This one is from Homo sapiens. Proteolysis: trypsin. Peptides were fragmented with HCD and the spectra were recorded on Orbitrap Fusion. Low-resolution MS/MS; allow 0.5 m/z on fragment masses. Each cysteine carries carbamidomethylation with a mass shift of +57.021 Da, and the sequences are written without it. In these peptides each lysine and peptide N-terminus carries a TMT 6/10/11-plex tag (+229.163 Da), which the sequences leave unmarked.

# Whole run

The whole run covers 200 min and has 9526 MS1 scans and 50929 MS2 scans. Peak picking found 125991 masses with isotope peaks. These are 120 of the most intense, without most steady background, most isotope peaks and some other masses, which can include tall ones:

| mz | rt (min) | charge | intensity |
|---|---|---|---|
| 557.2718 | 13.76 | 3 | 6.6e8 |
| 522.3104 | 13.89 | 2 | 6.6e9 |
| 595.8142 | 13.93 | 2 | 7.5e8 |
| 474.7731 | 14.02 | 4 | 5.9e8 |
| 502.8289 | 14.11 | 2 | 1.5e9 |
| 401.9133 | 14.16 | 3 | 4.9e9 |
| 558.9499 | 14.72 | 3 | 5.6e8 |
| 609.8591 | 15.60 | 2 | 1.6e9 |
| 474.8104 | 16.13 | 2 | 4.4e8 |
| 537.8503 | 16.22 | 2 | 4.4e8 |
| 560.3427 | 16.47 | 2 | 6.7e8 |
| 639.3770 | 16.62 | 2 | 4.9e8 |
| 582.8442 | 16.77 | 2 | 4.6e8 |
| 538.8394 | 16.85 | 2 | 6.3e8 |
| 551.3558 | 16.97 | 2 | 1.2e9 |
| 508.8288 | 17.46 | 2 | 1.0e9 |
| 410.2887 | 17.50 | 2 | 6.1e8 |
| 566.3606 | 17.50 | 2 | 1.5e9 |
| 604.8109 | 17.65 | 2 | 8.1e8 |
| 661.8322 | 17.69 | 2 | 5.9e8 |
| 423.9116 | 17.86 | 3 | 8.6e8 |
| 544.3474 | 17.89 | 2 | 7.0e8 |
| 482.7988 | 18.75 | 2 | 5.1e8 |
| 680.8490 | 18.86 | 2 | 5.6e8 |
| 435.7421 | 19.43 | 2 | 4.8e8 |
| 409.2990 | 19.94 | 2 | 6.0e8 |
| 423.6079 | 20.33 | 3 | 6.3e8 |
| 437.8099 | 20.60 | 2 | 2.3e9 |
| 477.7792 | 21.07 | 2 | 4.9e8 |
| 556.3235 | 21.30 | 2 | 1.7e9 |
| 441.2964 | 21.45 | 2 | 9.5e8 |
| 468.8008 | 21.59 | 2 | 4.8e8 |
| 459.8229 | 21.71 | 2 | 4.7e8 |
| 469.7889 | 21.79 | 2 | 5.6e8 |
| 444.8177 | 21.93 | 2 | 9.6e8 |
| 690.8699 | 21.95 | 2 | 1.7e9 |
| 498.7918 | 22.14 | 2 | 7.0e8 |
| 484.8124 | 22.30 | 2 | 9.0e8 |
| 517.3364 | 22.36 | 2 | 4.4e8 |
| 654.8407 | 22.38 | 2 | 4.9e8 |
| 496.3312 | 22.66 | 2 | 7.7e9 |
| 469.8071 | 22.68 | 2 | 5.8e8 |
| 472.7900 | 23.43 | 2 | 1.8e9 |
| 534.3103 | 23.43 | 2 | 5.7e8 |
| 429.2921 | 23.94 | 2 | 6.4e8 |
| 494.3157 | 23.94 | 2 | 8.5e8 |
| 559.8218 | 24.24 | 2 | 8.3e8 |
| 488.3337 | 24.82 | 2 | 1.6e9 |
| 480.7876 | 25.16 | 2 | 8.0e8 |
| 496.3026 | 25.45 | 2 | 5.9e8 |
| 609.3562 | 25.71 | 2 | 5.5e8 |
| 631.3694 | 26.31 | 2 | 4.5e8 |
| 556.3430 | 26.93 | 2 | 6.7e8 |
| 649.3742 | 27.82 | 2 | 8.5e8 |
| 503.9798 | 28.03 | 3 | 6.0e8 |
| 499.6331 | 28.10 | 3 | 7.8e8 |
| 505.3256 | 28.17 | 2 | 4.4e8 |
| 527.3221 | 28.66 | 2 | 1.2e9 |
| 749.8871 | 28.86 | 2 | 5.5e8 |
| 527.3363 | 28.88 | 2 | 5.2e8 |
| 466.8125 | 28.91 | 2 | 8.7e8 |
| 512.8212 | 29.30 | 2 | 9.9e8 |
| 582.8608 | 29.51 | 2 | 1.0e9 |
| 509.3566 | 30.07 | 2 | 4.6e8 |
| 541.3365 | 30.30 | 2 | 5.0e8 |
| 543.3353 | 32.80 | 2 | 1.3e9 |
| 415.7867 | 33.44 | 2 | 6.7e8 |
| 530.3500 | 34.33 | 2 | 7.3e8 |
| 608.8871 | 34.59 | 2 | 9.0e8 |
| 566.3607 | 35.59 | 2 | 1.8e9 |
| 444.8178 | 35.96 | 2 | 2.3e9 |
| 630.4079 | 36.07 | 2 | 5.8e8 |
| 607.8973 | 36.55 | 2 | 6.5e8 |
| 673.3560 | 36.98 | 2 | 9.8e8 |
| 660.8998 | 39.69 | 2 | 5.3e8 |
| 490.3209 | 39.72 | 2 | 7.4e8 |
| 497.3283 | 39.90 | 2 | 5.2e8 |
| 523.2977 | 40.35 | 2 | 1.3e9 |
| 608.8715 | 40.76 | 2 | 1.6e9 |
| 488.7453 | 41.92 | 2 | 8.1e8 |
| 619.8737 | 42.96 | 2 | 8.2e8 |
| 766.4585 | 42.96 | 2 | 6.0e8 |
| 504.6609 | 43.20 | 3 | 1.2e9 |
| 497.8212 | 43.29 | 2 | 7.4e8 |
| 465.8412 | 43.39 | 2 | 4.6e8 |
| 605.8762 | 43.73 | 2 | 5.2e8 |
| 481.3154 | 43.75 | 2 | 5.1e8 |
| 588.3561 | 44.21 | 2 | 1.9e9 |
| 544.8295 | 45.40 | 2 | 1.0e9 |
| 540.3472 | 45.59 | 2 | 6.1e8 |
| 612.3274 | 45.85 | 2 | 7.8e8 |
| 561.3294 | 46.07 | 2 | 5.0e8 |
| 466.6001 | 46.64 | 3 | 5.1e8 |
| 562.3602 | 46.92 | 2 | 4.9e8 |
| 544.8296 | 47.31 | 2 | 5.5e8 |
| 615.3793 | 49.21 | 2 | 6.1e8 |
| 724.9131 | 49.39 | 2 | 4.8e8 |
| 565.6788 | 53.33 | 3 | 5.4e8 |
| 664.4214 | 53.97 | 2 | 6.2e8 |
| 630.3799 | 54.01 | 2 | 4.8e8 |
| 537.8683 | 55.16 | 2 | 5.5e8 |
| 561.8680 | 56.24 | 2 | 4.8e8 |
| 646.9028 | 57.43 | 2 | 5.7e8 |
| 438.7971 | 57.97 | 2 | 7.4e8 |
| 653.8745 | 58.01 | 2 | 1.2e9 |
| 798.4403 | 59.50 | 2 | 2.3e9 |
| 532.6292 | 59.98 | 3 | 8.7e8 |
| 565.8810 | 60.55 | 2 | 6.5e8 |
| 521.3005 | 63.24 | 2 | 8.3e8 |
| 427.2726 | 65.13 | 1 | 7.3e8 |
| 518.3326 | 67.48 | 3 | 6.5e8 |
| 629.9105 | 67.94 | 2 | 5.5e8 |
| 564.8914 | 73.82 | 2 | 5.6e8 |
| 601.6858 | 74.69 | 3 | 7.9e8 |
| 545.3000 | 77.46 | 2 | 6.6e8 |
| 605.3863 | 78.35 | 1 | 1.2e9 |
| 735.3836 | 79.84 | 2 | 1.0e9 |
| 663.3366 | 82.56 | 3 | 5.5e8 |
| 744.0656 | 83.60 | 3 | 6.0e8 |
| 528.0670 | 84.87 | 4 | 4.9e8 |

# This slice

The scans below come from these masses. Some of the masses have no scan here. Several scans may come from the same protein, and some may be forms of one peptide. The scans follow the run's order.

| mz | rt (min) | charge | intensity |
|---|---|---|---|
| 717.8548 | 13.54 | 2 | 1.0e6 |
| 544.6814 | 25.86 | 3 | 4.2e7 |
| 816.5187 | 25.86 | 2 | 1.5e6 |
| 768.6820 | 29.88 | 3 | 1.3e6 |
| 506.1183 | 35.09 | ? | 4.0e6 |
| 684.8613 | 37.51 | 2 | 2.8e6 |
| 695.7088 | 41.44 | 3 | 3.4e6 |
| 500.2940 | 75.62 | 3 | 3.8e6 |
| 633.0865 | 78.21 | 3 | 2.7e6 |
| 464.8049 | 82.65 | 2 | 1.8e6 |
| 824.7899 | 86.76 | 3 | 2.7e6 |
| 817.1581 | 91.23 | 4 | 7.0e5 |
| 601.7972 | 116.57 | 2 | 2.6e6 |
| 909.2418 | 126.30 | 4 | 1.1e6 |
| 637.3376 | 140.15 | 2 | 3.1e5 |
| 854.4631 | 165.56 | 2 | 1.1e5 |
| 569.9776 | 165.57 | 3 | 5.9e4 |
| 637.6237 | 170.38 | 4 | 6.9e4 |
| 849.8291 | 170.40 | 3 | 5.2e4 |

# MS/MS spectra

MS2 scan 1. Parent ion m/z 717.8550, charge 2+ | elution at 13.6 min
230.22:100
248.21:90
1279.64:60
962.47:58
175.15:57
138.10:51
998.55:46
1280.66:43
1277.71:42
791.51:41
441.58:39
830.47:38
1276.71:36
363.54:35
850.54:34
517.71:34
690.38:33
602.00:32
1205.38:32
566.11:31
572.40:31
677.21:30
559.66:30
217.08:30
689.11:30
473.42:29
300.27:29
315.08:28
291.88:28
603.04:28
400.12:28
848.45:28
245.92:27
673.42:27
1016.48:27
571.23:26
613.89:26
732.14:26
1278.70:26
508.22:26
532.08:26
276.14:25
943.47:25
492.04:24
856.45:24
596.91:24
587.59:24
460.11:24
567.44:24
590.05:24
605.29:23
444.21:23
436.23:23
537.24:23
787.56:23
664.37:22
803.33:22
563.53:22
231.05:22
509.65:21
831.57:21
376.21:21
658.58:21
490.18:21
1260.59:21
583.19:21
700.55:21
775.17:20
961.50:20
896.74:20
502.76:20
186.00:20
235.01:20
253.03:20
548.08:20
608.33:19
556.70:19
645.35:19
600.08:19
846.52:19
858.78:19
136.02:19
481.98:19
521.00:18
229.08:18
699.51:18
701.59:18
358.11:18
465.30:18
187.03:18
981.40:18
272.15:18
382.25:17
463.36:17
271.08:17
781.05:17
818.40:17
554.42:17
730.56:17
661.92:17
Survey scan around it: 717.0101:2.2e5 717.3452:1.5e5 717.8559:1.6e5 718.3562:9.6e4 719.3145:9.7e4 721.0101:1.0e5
Fragment annotation: 175.15: y1 +R, 276.14: y2 +T, 605.29: y5 +ISE, 848.45: y7 +NE, 962.47: y8 +N, 481.98: y8²⁺, 473.42: b3 +GGE, 830.47: b6 +NNE, 943.47: b7 +I, 1260.59: b10 +SET, 831.57: b6+i
Possible identities:
* GGENNEISETR [high]

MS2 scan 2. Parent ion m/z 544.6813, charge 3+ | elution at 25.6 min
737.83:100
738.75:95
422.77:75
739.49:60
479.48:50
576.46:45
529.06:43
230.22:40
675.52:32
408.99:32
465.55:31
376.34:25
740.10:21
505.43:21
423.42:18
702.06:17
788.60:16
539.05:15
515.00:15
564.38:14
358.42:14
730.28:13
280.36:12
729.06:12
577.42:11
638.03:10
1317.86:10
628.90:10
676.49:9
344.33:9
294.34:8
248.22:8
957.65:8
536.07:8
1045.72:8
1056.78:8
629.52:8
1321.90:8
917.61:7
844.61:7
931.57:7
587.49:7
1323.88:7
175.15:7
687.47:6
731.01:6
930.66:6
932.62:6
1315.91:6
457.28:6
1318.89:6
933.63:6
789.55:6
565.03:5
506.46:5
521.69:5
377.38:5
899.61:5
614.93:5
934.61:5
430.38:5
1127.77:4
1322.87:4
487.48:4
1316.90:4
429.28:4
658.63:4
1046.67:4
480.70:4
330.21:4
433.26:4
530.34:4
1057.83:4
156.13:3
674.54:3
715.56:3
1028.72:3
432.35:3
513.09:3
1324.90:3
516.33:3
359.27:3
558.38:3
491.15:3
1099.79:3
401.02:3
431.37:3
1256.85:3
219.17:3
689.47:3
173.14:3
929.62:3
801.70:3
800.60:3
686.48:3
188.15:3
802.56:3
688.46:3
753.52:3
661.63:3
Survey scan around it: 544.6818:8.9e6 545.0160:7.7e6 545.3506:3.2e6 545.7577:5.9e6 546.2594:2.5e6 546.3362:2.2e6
Fragment annotation: 376.34: y1 +K, 505.43: y2 +E, 576.46: y3 +A, 675.52: y4 +V, 788.60: y5 +I, 917.61: y6 +E, 1045.72: y7 +Q, 587.49: b1 +K, 294.34: b1²⁺, 715.56: b2 +Q, 844.61: b3 +E, 422.77: b3²⁺, 957.65: b4 +I, 479.48: b4²⁺, 1056.78: b5 +V, 529.06: b5²⁺, 1127.77: b6 +A, 564.38: b6²⁺, 1256.85: b7 +E, 628.90: b7²⁺, 487.48: y2-H2O, 558.38: y3-H2O, 899.61: y6-H2O, 358.42: b2²⁺ or y1-H2O, 539.05: parent-H2O³⁺, 377.38: y1+i, 506.46: y2+i, 577.42: y3+i, 676.49: y4+i, 789.55: y5+i, 1046.67: y7+i, 1057.83: b5+i
Possible identities:
* KQEIVAEK [very high]

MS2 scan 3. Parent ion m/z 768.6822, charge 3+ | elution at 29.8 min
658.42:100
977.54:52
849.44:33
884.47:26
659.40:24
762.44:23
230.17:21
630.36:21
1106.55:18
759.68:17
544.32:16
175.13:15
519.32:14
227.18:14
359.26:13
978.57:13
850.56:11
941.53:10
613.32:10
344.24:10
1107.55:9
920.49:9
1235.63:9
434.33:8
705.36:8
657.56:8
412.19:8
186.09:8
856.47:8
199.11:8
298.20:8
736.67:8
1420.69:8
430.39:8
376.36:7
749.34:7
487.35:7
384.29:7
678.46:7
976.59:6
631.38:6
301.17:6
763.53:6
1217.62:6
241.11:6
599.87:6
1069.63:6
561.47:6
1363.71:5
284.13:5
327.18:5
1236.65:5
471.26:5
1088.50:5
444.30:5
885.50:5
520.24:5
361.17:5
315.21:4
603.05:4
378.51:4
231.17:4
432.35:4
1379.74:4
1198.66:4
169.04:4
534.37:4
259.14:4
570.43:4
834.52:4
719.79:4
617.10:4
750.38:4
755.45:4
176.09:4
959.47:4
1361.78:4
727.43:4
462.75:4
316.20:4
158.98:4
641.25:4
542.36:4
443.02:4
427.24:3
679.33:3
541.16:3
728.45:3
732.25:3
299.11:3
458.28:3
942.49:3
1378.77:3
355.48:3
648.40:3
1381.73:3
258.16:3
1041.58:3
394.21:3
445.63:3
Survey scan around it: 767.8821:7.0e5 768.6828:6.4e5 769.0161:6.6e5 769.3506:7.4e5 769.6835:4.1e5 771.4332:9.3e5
Fragment annotation: 175.13: y1 +R, 361.17: y2 +W, 432.35: y3 +A, 519.32: y4 +S, 648.40: y5 +E, 705.36: y6 +G, 762.44: y7 +G, 849.44: y8 +S, 920.49: y9 +A, 977.54: y10 +G, 1106.55: y11 +E, 1235.63: y12 +E, 1363.71: y13 +Q, 1420.69: y14 +G, 359.26: b1 +E, 430.39: b2 +A, 487.35: b3 +G, 544.32: b4 +G, 658.42: b5 +N, 755.45: b6 +P, 884.47: b7 +E, 941.53: b8 +G, 1069.63: b9 +Q, 1198.66: b10 +E, 599.87: b10²⁺, 344.24: y2-NH3, 1217.62: y12-H2O, 630.36: y5-H2O or a5, 520.24: y4+i, 659.40: b5+i, 763.53: y7+i, 850.56: y8+i, 885.50: b7+i, 942.49: b8+i, 978.57: y10+i, 1107.55: y11+i, 1236.65: y12+i
Possible identities:
* EAGGNPEGQEEGASGGESAWR [very high]

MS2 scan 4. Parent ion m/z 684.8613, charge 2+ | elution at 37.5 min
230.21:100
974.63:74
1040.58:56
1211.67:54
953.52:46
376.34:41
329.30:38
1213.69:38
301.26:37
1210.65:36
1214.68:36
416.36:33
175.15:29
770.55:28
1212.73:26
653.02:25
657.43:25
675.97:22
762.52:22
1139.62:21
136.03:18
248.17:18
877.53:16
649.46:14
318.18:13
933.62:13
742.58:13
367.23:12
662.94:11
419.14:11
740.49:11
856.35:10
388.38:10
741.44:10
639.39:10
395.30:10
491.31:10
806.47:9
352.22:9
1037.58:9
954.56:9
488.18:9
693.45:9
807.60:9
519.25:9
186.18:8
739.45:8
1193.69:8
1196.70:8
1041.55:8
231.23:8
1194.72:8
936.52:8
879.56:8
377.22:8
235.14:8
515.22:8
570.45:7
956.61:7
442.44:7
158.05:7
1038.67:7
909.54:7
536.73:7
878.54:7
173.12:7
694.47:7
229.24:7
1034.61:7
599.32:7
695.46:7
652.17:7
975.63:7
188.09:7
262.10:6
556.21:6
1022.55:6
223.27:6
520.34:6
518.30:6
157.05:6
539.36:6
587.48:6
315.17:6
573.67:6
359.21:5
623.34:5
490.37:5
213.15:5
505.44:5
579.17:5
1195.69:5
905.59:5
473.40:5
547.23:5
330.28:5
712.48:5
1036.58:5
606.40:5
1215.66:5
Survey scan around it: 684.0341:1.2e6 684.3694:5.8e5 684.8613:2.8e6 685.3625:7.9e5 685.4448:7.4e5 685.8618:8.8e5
Fragment annotation: 175.15: y1 +R, 599.32: y4 +YTC, 712.48: y5 +L, 856.35: y7 +GS, 953.52: y8 +P, 1040.58: y9 +S, 329.30: b1 +V, 416.36: b2 +S, 570.45: b4 +PG, 657.43: b5 +S, 770.55: b6 +L, 933.62: b7 +Y, 1034.61: b8 +T, 318.18: y2-NH3, 419.14: y3-NH3, 936.52: y8-NH3, 1022.55: y9-H2O, 639.39: b5-H2O, 301.26: a1, 388.38: a2, 742.58: a6, 905.59: a7, 675.97: parent-H2O²⁺, 136.03: immonium Y, 954.56: y8+i, 1041.55: y9+i
Possible identities:
* VSPGSLYTCR [very high]

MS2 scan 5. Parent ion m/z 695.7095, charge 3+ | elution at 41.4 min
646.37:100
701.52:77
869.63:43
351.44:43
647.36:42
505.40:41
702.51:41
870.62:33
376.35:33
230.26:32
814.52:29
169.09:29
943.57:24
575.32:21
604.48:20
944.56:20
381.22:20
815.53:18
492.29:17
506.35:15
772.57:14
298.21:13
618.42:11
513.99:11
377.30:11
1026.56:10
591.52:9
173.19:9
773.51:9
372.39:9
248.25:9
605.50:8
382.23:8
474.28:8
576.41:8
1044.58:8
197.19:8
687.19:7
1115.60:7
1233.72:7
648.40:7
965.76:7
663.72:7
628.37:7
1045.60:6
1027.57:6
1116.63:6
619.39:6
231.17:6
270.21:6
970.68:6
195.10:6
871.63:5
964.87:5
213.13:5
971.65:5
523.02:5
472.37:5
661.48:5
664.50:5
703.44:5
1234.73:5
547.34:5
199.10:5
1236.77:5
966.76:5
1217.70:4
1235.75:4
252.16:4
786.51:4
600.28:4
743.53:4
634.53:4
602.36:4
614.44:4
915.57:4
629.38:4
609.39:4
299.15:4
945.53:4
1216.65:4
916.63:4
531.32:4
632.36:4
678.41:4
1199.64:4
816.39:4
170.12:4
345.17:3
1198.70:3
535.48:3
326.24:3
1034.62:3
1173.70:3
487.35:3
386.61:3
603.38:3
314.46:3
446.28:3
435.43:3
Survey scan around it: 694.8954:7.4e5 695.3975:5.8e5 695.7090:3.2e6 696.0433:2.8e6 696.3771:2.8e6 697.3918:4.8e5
Fragment annotation: 376.35: y1 +K, 505.40: y2 +E, 604.48: y3 +V, 701.52: y4 +P, 351.44: y4²⁺, 772.57: y5 +A, 869.63: y6 +P, 970.68: y7 +T, 173.19: b1²⁺ +S[Formyl], 474.28: b2 +E, 575.32: b3 +T, 646.37: b4 +A, 743.53: b5 +P, 372.39: b5²⁺, 814.52: b6 +A, 943.57: b7 +E, 1044.58: b8 +T, 1115.60: b9 +A, 1216.65: b10 +T, 487.35: y2-H2O, 628.37: b4-H2O, 1026.56: b8-H2O, 513.99: b8-H2O²⁺, 1198.70: b10-H2O, 446.28: a2, 547.34: a3, 618.42: a4, 377.30: y1+i, 506.35: y2+i, 576.41: b3+i, 605.50: y3+i, 647.36: b4+i, 702.51: y4+i, 815.53: b6+i, 1027.57: b8-H2O+i, 1045.60: b8+i, 1116.63: b9+i
Possible identities:
* S[Formyl]ETAPAETATPAPVEK [moderate]
* SET[Formyl]APAETATPAPVEK [very low]
Localization is not certain.

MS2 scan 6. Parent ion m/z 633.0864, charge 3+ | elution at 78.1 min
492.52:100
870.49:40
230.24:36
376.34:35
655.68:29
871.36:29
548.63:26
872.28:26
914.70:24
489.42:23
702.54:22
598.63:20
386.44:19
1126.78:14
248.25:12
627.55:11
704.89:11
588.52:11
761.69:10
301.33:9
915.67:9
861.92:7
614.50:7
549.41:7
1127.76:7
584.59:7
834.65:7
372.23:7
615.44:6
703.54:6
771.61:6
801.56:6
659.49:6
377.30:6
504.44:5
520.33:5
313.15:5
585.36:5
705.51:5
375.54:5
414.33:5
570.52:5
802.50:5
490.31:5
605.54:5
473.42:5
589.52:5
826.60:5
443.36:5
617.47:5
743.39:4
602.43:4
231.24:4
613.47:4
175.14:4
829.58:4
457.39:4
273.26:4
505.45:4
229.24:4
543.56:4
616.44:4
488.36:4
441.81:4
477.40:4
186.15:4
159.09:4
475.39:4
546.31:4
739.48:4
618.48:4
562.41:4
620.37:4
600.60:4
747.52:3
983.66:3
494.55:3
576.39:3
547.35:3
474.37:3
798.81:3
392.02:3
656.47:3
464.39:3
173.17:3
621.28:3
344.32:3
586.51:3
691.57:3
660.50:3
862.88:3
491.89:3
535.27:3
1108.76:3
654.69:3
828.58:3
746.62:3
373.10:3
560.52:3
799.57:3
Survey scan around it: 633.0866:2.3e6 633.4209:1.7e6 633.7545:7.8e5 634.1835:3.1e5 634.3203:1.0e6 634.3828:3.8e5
Fragment annotation: 376.34: y1 +K, 489.42: y2 +I, 588.52: y3 +V, 702.54: y4 +N, 801.56: y5 +V, 914.70: y6 +L, 1126.78: y8 +PD, 301.33: b1 +A, 414.33: b2 +L, 771.61: b3 +K, 983.66: b5 +PD, 492.52: b5²⁺, 598.63: b7²⁺ +LV, 655.68: b8²⁺ +N, 704.89: b9²⁺ +V, 761.69: b10²⁺ +I, 570.52: y3-H2O, 273.26: a1, 386.44: b3²⁺ or a2, 377.30: y1+i, 490.31: y2+i, 589.52: y3+i, 703.54: y4+i, 915.67: y6+i, 1127.76: y8+i
Possible identities:
* ALKPDLVNVIK [very high]

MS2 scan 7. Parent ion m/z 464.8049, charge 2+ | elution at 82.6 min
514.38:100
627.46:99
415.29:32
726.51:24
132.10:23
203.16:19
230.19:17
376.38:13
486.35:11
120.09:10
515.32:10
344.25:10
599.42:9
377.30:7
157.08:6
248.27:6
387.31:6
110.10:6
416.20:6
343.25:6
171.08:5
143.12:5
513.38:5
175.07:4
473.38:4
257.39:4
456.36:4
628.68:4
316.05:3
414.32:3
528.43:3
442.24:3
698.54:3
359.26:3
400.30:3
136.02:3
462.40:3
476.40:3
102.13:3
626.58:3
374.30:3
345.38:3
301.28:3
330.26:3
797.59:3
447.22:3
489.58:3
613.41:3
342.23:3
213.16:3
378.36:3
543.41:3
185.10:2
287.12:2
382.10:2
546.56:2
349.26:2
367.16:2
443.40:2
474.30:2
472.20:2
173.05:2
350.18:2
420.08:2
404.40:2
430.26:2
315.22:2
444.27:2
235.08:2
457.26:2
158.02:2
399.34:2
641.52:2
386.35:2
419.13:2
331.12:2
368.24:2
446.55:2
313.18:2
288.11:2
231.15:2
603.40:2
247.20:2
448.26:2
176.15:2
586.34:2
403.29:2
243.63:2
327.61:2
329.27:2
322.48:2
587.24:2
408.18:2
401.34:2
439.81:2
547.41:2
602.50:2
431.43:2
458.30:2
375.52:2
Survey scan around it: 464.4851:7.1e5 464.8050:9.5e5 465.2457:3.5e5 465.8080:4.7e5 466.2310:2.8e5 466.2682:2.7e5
Fragment annotation: 132.10: y1 +L, 203.16: y2 +A, 344.25: b1 +N, 627.46: b4 +AVI, 726.51: b5 +V, 797.59: b6 +A, 387.31: a2, 486.35: a3, 599.42: a4, 415.29: y4 or b2, 514.38: y5 or b3
Possible identities:
* NAVIVAL [high]

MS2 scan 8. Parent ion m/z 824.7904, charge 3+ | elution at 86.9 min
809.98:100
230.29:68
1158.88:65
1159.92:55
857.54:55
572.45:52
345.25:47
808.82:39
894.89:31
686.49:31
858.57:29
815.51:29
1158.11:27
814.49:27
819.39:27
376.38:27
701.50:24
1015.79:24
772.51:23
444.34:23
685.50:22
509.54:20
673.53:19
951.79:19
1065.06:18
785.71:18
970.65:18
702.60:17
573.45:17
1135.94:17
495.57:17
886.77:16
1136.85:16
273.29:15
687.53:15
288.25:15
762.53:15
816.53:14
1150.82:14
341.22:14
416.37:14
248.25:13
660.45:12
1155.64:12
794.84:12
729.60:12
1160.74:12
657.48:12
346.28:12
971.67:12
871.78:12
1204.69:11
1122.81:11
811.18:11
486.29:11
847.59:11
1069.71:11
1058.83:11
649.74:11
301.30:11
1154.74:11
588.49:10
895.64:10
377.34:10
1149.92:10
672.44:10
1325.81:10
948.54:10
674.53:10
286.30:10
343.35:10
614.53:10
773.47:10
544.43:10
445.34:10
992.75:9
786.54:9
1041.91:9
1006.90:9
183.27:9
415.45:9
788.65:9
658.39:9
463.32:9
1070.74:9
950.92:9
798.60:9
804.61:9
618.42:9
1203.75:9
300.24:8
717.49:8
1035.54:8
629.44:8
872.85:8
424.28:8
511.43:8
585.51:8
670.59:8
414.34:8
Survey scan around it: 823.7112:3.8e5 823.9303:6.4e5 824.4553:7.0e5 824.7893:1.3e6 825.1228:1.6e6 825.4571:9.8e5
Fragment annotation: no assignments
Possible identities: unidentified

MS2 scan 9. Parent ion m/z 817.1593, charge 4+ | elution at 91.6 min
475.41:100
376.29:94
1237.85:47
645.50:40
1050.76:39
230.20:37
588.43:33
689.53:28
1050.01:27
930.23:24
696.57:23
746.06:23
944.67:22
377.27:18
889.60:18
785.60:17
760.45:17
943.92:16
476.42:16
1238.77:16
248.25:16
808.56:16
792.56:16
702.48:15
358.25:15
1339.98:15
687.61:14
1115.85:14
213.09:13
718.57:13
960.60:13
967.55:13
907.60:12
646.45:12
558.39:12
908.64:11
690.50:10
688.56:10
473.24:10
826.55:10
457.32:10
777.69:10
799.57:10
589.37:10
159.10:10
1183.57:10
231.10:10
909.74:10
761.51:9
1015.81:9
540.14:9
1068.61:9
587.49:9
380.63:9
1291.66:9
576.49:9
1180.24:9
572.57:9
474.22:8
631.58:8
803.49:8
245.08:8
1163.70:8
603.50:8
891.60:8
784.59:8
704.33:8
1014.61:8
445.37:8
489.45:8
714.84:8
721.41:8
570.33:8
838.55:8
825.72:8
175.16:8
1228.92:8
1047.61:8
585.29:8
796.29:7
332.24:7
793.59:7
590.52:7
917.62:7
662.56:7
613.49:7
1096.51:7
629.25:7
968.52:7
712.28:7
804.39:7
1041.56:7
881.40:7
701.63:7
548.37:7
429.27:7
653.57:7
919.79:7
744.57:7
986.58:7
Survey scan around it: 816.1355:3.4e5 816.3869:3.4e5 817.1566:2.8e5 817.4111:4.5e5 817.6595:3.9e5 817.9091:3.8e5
Fragment annotation: 376.29: y1 +K, 475.41: y2 +V, 588.43: y3 +L, 645.50: y4 +G, 792.56: y5 +F, 907.60: y6 +D, 944.67: y15²⁺, 358.25: b1 +Q, 457.32: b2 +V, 558.39: b3 +T, 689.53: b4 +M, 760.45: b5 +A, 960.60: b7 +EA, 1047.61: b8 +S, 1291.66: b10 +ED, 943.92: b16²⁺, 1050.01: b18²⁺ +PD, 1115.85: b19²⁺ +M, 1237.85: b21²⁺ +ED, 1339.98: b23²⁺ +FG, 429.27: a2, 889.60: b6 or y6-H2O, 1180.24: b20²⁺ or y20-H2O²⁺, 377.27: y1+i, 476.42: y2+i, 589.37: y3+i, 646.45: y4+i, 690.50: b4+i, 761.51: b5+i, 793.59: y5+i
Possible identities:
* QVTMAEASEDSPRPSAPDMEDFGLVK [very high]

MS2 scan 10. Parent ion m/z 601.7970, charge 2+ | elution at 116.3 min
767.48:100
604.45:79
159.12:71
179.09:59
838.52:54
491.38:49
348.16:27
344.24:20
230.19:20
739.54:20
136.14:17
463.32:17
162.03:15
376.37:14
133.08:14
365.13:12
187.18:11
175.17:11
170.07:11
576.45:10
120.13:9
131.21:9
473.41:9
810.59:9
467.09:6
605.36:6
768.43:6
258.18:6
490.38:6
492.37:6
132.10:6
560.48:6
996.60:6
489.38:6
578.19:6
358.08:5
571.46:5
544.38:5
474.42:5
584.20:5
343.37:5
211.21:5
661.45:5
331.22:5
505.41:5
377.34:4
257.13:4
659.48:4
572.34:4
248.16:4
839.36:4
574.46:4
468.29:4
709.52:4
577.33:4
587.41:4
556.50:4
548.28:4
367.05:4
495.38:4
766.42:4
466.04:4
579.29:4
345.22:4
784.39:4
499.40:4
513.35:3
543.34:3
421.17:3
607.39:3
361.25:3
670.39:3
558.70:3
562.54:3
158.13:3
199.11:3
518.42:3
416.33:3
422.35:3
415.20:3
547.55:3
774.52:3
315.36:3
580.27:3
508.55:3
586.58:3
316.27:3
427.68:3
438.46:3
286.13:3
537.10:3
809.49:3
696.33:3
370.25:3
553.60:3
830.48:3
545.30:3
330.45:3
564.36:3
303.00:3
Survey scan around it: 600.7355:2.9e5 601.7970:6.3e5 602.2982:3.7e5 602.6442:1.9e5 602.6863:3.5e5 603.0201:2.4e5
Fragment annotation: 179.09: y1 +C, 365.13: y2 +W, 344.24: b1 +N, 491.38: b2 +F, 604.45: b3 +L, 767.48: b4 +Y, 838.52: b5 +A, 162.03: y1-NH3, 348.16: y2-NH3, 473.41: b2-H2O, 587.41: b3-NH3, 463.32: a2, 576.45: a3, 120.13: immonium F, 136.14: immonium Y, 159.12: immonium W, 492.37: b2+i, 605.36: b3+i, 768.43: b4+i, 839.36: b5+i
Possible identities:
* NFLYAWC [very high]

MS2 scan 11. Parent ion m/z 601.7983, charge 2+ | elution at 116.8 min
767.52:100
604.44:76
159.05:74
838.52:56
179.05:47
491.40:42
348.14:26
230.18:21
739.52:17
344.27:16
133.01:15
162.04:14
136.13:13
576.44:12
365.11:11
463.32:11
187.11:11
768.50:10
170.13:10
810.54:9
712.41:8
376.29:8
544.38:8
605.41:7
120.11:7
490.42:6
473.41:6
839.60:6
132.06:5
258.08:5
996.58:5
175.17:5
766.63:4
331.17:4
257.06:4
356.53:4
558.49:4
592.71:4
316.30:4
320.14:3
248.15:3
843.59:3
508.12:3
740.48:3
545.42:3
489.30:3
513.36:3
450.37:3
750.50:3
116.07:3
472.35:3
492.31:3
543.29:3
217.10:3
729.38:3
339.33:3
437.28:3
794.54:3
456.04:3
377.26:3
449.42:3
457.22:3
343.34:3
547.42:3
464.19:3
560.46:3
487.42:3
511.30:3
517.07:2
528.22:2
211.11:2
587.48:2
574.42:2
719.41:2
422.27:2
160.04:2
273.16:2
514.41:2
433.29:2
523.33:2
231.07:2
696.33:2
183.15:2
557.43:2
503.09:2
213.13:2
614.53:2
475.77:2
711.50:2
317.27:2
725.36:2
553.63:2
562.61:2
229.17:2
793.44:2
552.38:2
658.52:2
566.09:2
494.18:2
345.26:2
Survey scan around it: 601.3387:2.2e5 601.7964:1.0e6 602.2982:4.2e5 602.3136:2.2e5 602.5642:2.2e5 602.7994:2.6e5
The same precursor as scan 10. The peaks in common include scan 10's b1, b2, b3, b4, b5, y1 and y2.
Fragment annotation: 179.05: y1 +C, 365.11: y2 +W, 712.41: y5 +LYA, 344.27: b1 +N, 491.40: b2 +F, 604.44: b3 +L, 767.52: b4 +Y, 838.52: b5 +A, 162.04: y1-NH3, 348.14: y2-NH3, 473.41: b2-H2O, 587.48: b3-NH3, 750.50: b4-NH3, 316.30: a1, 463.32: a2, 576.44: a3, 739.52: a4, 810.54: a5, 120.11: immonium F, 136.13: immonium Y, 159.05: immonium W, 492.31: b2+i, 605.41: b3+i, 768.50: b4+i, 839.60: b5+i
Possible identities:
* NFLYAWC [high]

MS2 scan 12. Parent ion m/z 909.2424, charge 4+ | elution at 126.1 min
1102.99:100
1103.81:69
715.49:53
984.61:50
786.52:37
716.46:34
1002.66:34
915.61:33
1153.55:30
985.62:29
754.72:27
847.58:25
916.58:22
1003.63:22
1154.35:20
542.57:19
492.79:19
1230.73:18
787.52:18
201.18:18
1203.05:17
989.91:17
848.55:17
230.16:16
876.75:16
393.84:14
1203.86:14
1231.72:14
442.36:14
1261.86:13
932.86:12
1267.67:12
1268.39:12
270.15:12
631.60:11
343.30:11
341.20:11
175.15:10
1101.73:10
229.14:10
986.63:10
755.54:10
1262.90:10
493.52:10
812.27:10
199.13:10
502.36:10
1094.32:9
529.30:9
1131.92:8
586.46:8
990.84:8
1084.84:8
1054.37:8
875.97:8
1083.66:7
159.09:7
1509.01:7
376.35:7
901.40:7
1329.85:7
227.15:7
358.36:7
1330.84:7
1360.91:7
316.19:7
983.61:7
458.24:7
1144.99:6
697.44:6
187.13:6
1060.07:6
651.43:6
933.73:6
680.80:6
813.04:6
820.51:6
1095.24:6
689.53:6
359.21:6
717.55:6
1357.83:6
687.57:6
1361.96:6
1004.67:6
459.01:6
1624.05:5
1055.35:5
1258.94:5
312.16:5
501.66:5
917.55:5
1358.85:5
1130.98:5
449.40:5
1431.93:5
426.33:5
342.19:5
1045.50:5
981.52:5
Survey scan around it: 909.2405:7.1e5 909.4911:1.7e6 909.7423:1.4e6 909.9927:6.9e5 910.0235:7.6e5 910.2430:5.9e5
Fragment annotation: 175.15: y1 +R, 651.43: y5, 847.58: y7 +PV, 1261.86: y9 +GK, 631.60: y9²⁺, 1360.91: y10 +V, 754.72: y11²⁺ +F, 812.27: y12²⁺ +D, 932.86: y14²⁺ +LQ, 989.91: y15²⁺ +N, 1054.37: y16²⁺ +E, 1102.99: y17²⁺ +P, 1153.55: y18²⁺ +T, 1203.05: y19²⁺ +V, 1267.67: y20²⁺ +E, 343.30: b1 +I, 442.36: b2 +V, 529.30: b3 +S, 586.46: b4 +G, 715.49: b5 +E, 786.52: b6 +A, 393.84: b6²⁺, 915.61: b7 +E, 1002.66: b8 +S, 1101.73: b9 +V, 1230.73: b10 +E, 1329.85: b11 +V, 984.61: b8-H2O, 1083.66: b9-H2O, 787.52: b6+i, 848.55: y7+i, 916.58: b7+i, 985.62: b8-H2O+i, 1003.63: b8+i, 1231.72: b10+i, 1262.90: y9+i, 1330.84: b11+i, 1361.96: y10+i
Possible identities:
* IVSGEAESVEVTPENLQDFVGKPVFTVER [very high]

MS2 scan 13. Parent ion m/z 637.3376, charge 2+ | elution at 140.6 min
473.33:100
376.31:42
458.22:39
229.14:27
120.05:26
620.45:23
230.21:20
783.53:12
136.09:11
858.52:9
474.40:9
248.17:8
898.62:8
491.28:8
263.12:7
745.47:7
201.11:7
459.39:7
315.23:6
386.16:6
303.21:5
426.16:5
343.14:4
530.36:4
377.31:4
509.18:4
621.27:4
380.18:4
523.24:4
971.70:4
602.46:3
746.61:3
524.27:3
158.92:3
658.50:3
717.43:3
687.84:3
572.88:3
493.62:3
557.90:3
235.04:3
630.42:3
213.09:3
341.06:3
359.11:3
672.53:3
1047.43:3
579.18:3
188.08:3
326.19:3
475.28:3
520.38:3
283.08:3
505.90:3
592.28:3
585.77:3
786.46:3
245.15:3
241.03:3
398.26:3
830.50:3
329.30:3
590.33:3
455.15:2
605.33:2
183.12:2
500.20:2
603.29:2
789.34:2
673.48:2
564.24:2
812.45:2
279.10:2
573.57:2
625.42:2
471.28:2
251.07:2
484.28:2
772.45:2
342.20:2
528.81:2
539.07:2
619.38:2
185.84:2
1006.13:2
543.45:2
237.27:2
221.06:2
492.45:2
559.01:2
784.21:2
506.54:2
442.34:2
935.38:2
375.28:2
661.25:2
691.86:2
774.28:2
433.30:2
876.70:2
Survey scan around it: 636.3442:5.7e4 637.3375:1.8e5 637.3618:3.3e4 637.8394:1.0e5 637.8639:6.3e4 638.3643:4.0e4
Fragment annotation: no assignments
Possible identities: unassigned

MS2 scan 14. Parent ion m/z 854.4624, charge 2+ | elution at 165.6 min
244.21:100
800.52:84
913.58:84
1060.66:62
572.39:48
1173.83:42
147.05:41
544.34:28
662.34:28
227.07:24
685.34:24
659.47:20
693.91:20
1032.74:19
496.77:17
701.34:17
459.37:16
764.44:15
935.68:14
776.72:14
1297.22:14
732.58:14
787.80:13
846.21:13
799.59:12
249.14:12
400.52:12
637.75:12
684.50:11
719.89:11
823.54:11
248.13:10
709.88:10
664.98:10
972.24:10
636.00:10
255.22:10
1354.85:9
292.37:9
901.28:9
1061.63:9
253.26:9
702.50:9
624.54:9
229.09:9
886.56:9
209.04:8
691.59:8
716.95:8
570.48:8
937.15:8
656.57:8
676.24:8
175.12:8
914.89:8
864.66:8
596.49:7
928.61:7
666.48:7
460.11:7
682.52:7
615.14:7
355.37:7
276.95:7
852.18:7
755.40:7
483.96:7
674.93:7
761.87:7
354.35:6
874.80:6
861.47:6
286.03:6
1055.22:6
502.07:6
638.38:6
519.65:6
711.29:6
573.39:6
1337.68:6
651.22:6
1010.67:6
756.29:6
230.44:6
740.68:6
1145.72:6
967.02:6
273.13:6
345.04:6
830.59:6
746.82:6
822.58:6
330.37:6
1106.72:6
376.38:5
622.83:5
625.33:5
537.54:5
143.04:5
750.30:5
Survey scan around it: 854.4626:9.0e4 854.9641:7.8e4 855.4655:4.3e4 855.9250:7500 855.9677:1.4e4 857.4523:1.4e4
Fragment annotation: 147.05: y1 +Q, 244.21: y2 +P, 459.37: b2 +DN, 572.39: b3 +I, 685.34: b4 +I, 800.52: b5 +D, 913.58: b6 +L, 1060.66: b7 +F, 1173.83: b8 +L, 227.07: y2-NH3, 544.34: a3, 1145.72: a8, 573.39: b3+i, 1061.63: b7+i
Possible identities:
* DNIIDLFLYQPQ [very high]

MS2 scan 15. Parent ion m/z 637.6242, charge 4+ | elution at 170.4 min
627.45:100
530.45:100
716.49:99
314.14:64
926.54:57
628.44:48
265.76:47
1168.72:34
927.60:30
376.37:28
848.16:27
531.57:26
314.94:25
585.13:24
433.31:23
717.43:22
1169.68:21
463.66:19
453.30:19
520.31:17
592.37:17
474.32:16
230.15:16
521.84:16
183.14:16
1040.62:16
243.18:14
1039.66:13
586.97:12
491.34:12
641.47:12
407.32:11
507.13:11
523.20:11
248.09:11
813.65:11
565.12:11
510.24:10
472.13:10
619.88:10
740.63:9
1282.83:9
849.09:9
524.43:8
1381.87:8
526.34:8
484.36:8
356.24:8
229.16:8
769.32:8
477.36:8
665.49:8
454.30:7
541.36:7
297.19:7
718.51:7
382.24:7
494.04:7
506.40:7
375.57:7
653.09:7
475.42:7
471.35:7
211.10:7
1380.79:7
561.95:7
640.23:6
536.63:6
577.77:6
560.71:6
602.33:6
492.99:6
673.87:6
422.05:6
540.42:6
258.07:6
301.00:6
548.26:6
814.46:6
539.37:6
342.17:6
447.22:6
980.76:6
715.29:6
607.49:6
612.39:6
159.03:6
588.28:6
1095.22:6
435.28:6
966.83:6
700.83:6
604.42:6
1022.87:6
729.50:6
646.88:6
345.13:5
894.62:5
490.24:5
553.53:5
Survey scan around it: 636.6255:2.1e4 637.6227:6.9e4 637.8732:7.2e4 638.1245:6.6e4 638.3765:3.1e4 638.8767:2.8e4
Fragment annotation: 376.37: y1 +K, 433.31: y2 +G, 530.45: y3 +P, 265.76: y3²⁺, 627.45: y4 +P, 314.14: y4²⁺, 740.63: y5 +I, 474.32: b2 +DE, 716.49: b4 +LE, 407.32: b5²⁺ +P, 926.54: b6 +L, 1039.66: b7 +L, 1168.72: b8 +E, 641.47: b9²⁺ +L, 1380.79: b10 +V, 848.16: b13²⁺ +EQG, 475.42: b2+i, 531.57: y3+i, 628.44: y4+i, 717.43: b4+i, 927.60: b6+i, 1169.68: b8+i
Possible identities:
* DELEPLLELVEQGIIPPGK [very high]

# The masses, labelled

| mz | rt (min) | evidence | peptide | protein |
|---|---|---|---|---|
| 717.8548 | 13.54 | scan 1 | GGENNEISETR | PIGA |
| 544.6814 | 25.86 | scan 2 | KQEIVAEK | CORO1C |
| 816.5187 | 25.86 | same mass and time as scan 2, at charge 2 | KQEIVAEK | CORO1C |
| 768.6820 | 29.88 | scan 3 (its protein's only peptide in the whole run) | EAGGNPEGQEEGASGGESAWR | FAM83F (rests on one peptide) |
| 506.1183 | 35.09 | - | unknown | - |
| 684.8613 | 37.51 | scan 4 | VSPGSLYTCR | PIGA |
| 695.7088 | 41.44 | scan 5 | S[Formyl]ETAPAETATPAPVEK (site uncertain) | H1-5 |
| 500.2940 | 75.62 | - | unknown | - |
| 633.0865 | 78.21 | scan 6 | ALKPDLVNVIK | POLA1 |
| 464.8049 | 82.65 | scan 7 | NAVIVAL | UBE2K |
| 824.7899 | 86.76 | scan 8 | unknown | - |
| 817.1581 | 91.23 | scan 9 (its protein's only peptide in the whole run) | QVTMAEASEDSPRPSAPDMEDFGLVK | POLE (rests on one peptide) |
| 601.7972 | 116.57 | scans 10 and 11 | NFLYAWC | DHX9 |
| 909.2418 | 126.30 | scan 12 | IVSGEAESVEVTPENLQDFVGKPVFTVER | LONP1 |
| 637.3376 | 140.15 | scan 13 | unknown | - |
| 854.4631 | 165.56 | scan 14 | DNIIDLFLYQPQ | EIF3E |
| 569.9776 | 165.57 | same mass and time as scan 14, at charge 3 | DNIIDLFLYQPQ | EIF3E |
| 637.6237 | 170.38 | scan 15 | DELEPLLELVEQGIIPPGK | UTP3 |
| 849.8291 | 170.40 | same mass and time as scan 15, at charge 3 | DELEPLLELVEQGIIPPGK | UTP3 |

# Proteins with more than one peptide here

- Scans 1 and 4: 2 peptides of Phosphatidylinositol N-acetylglucosaminyltransferase subunit A (PIGA, P37287). These scans cover residues 20-29 and 474-484 of its 484 residues.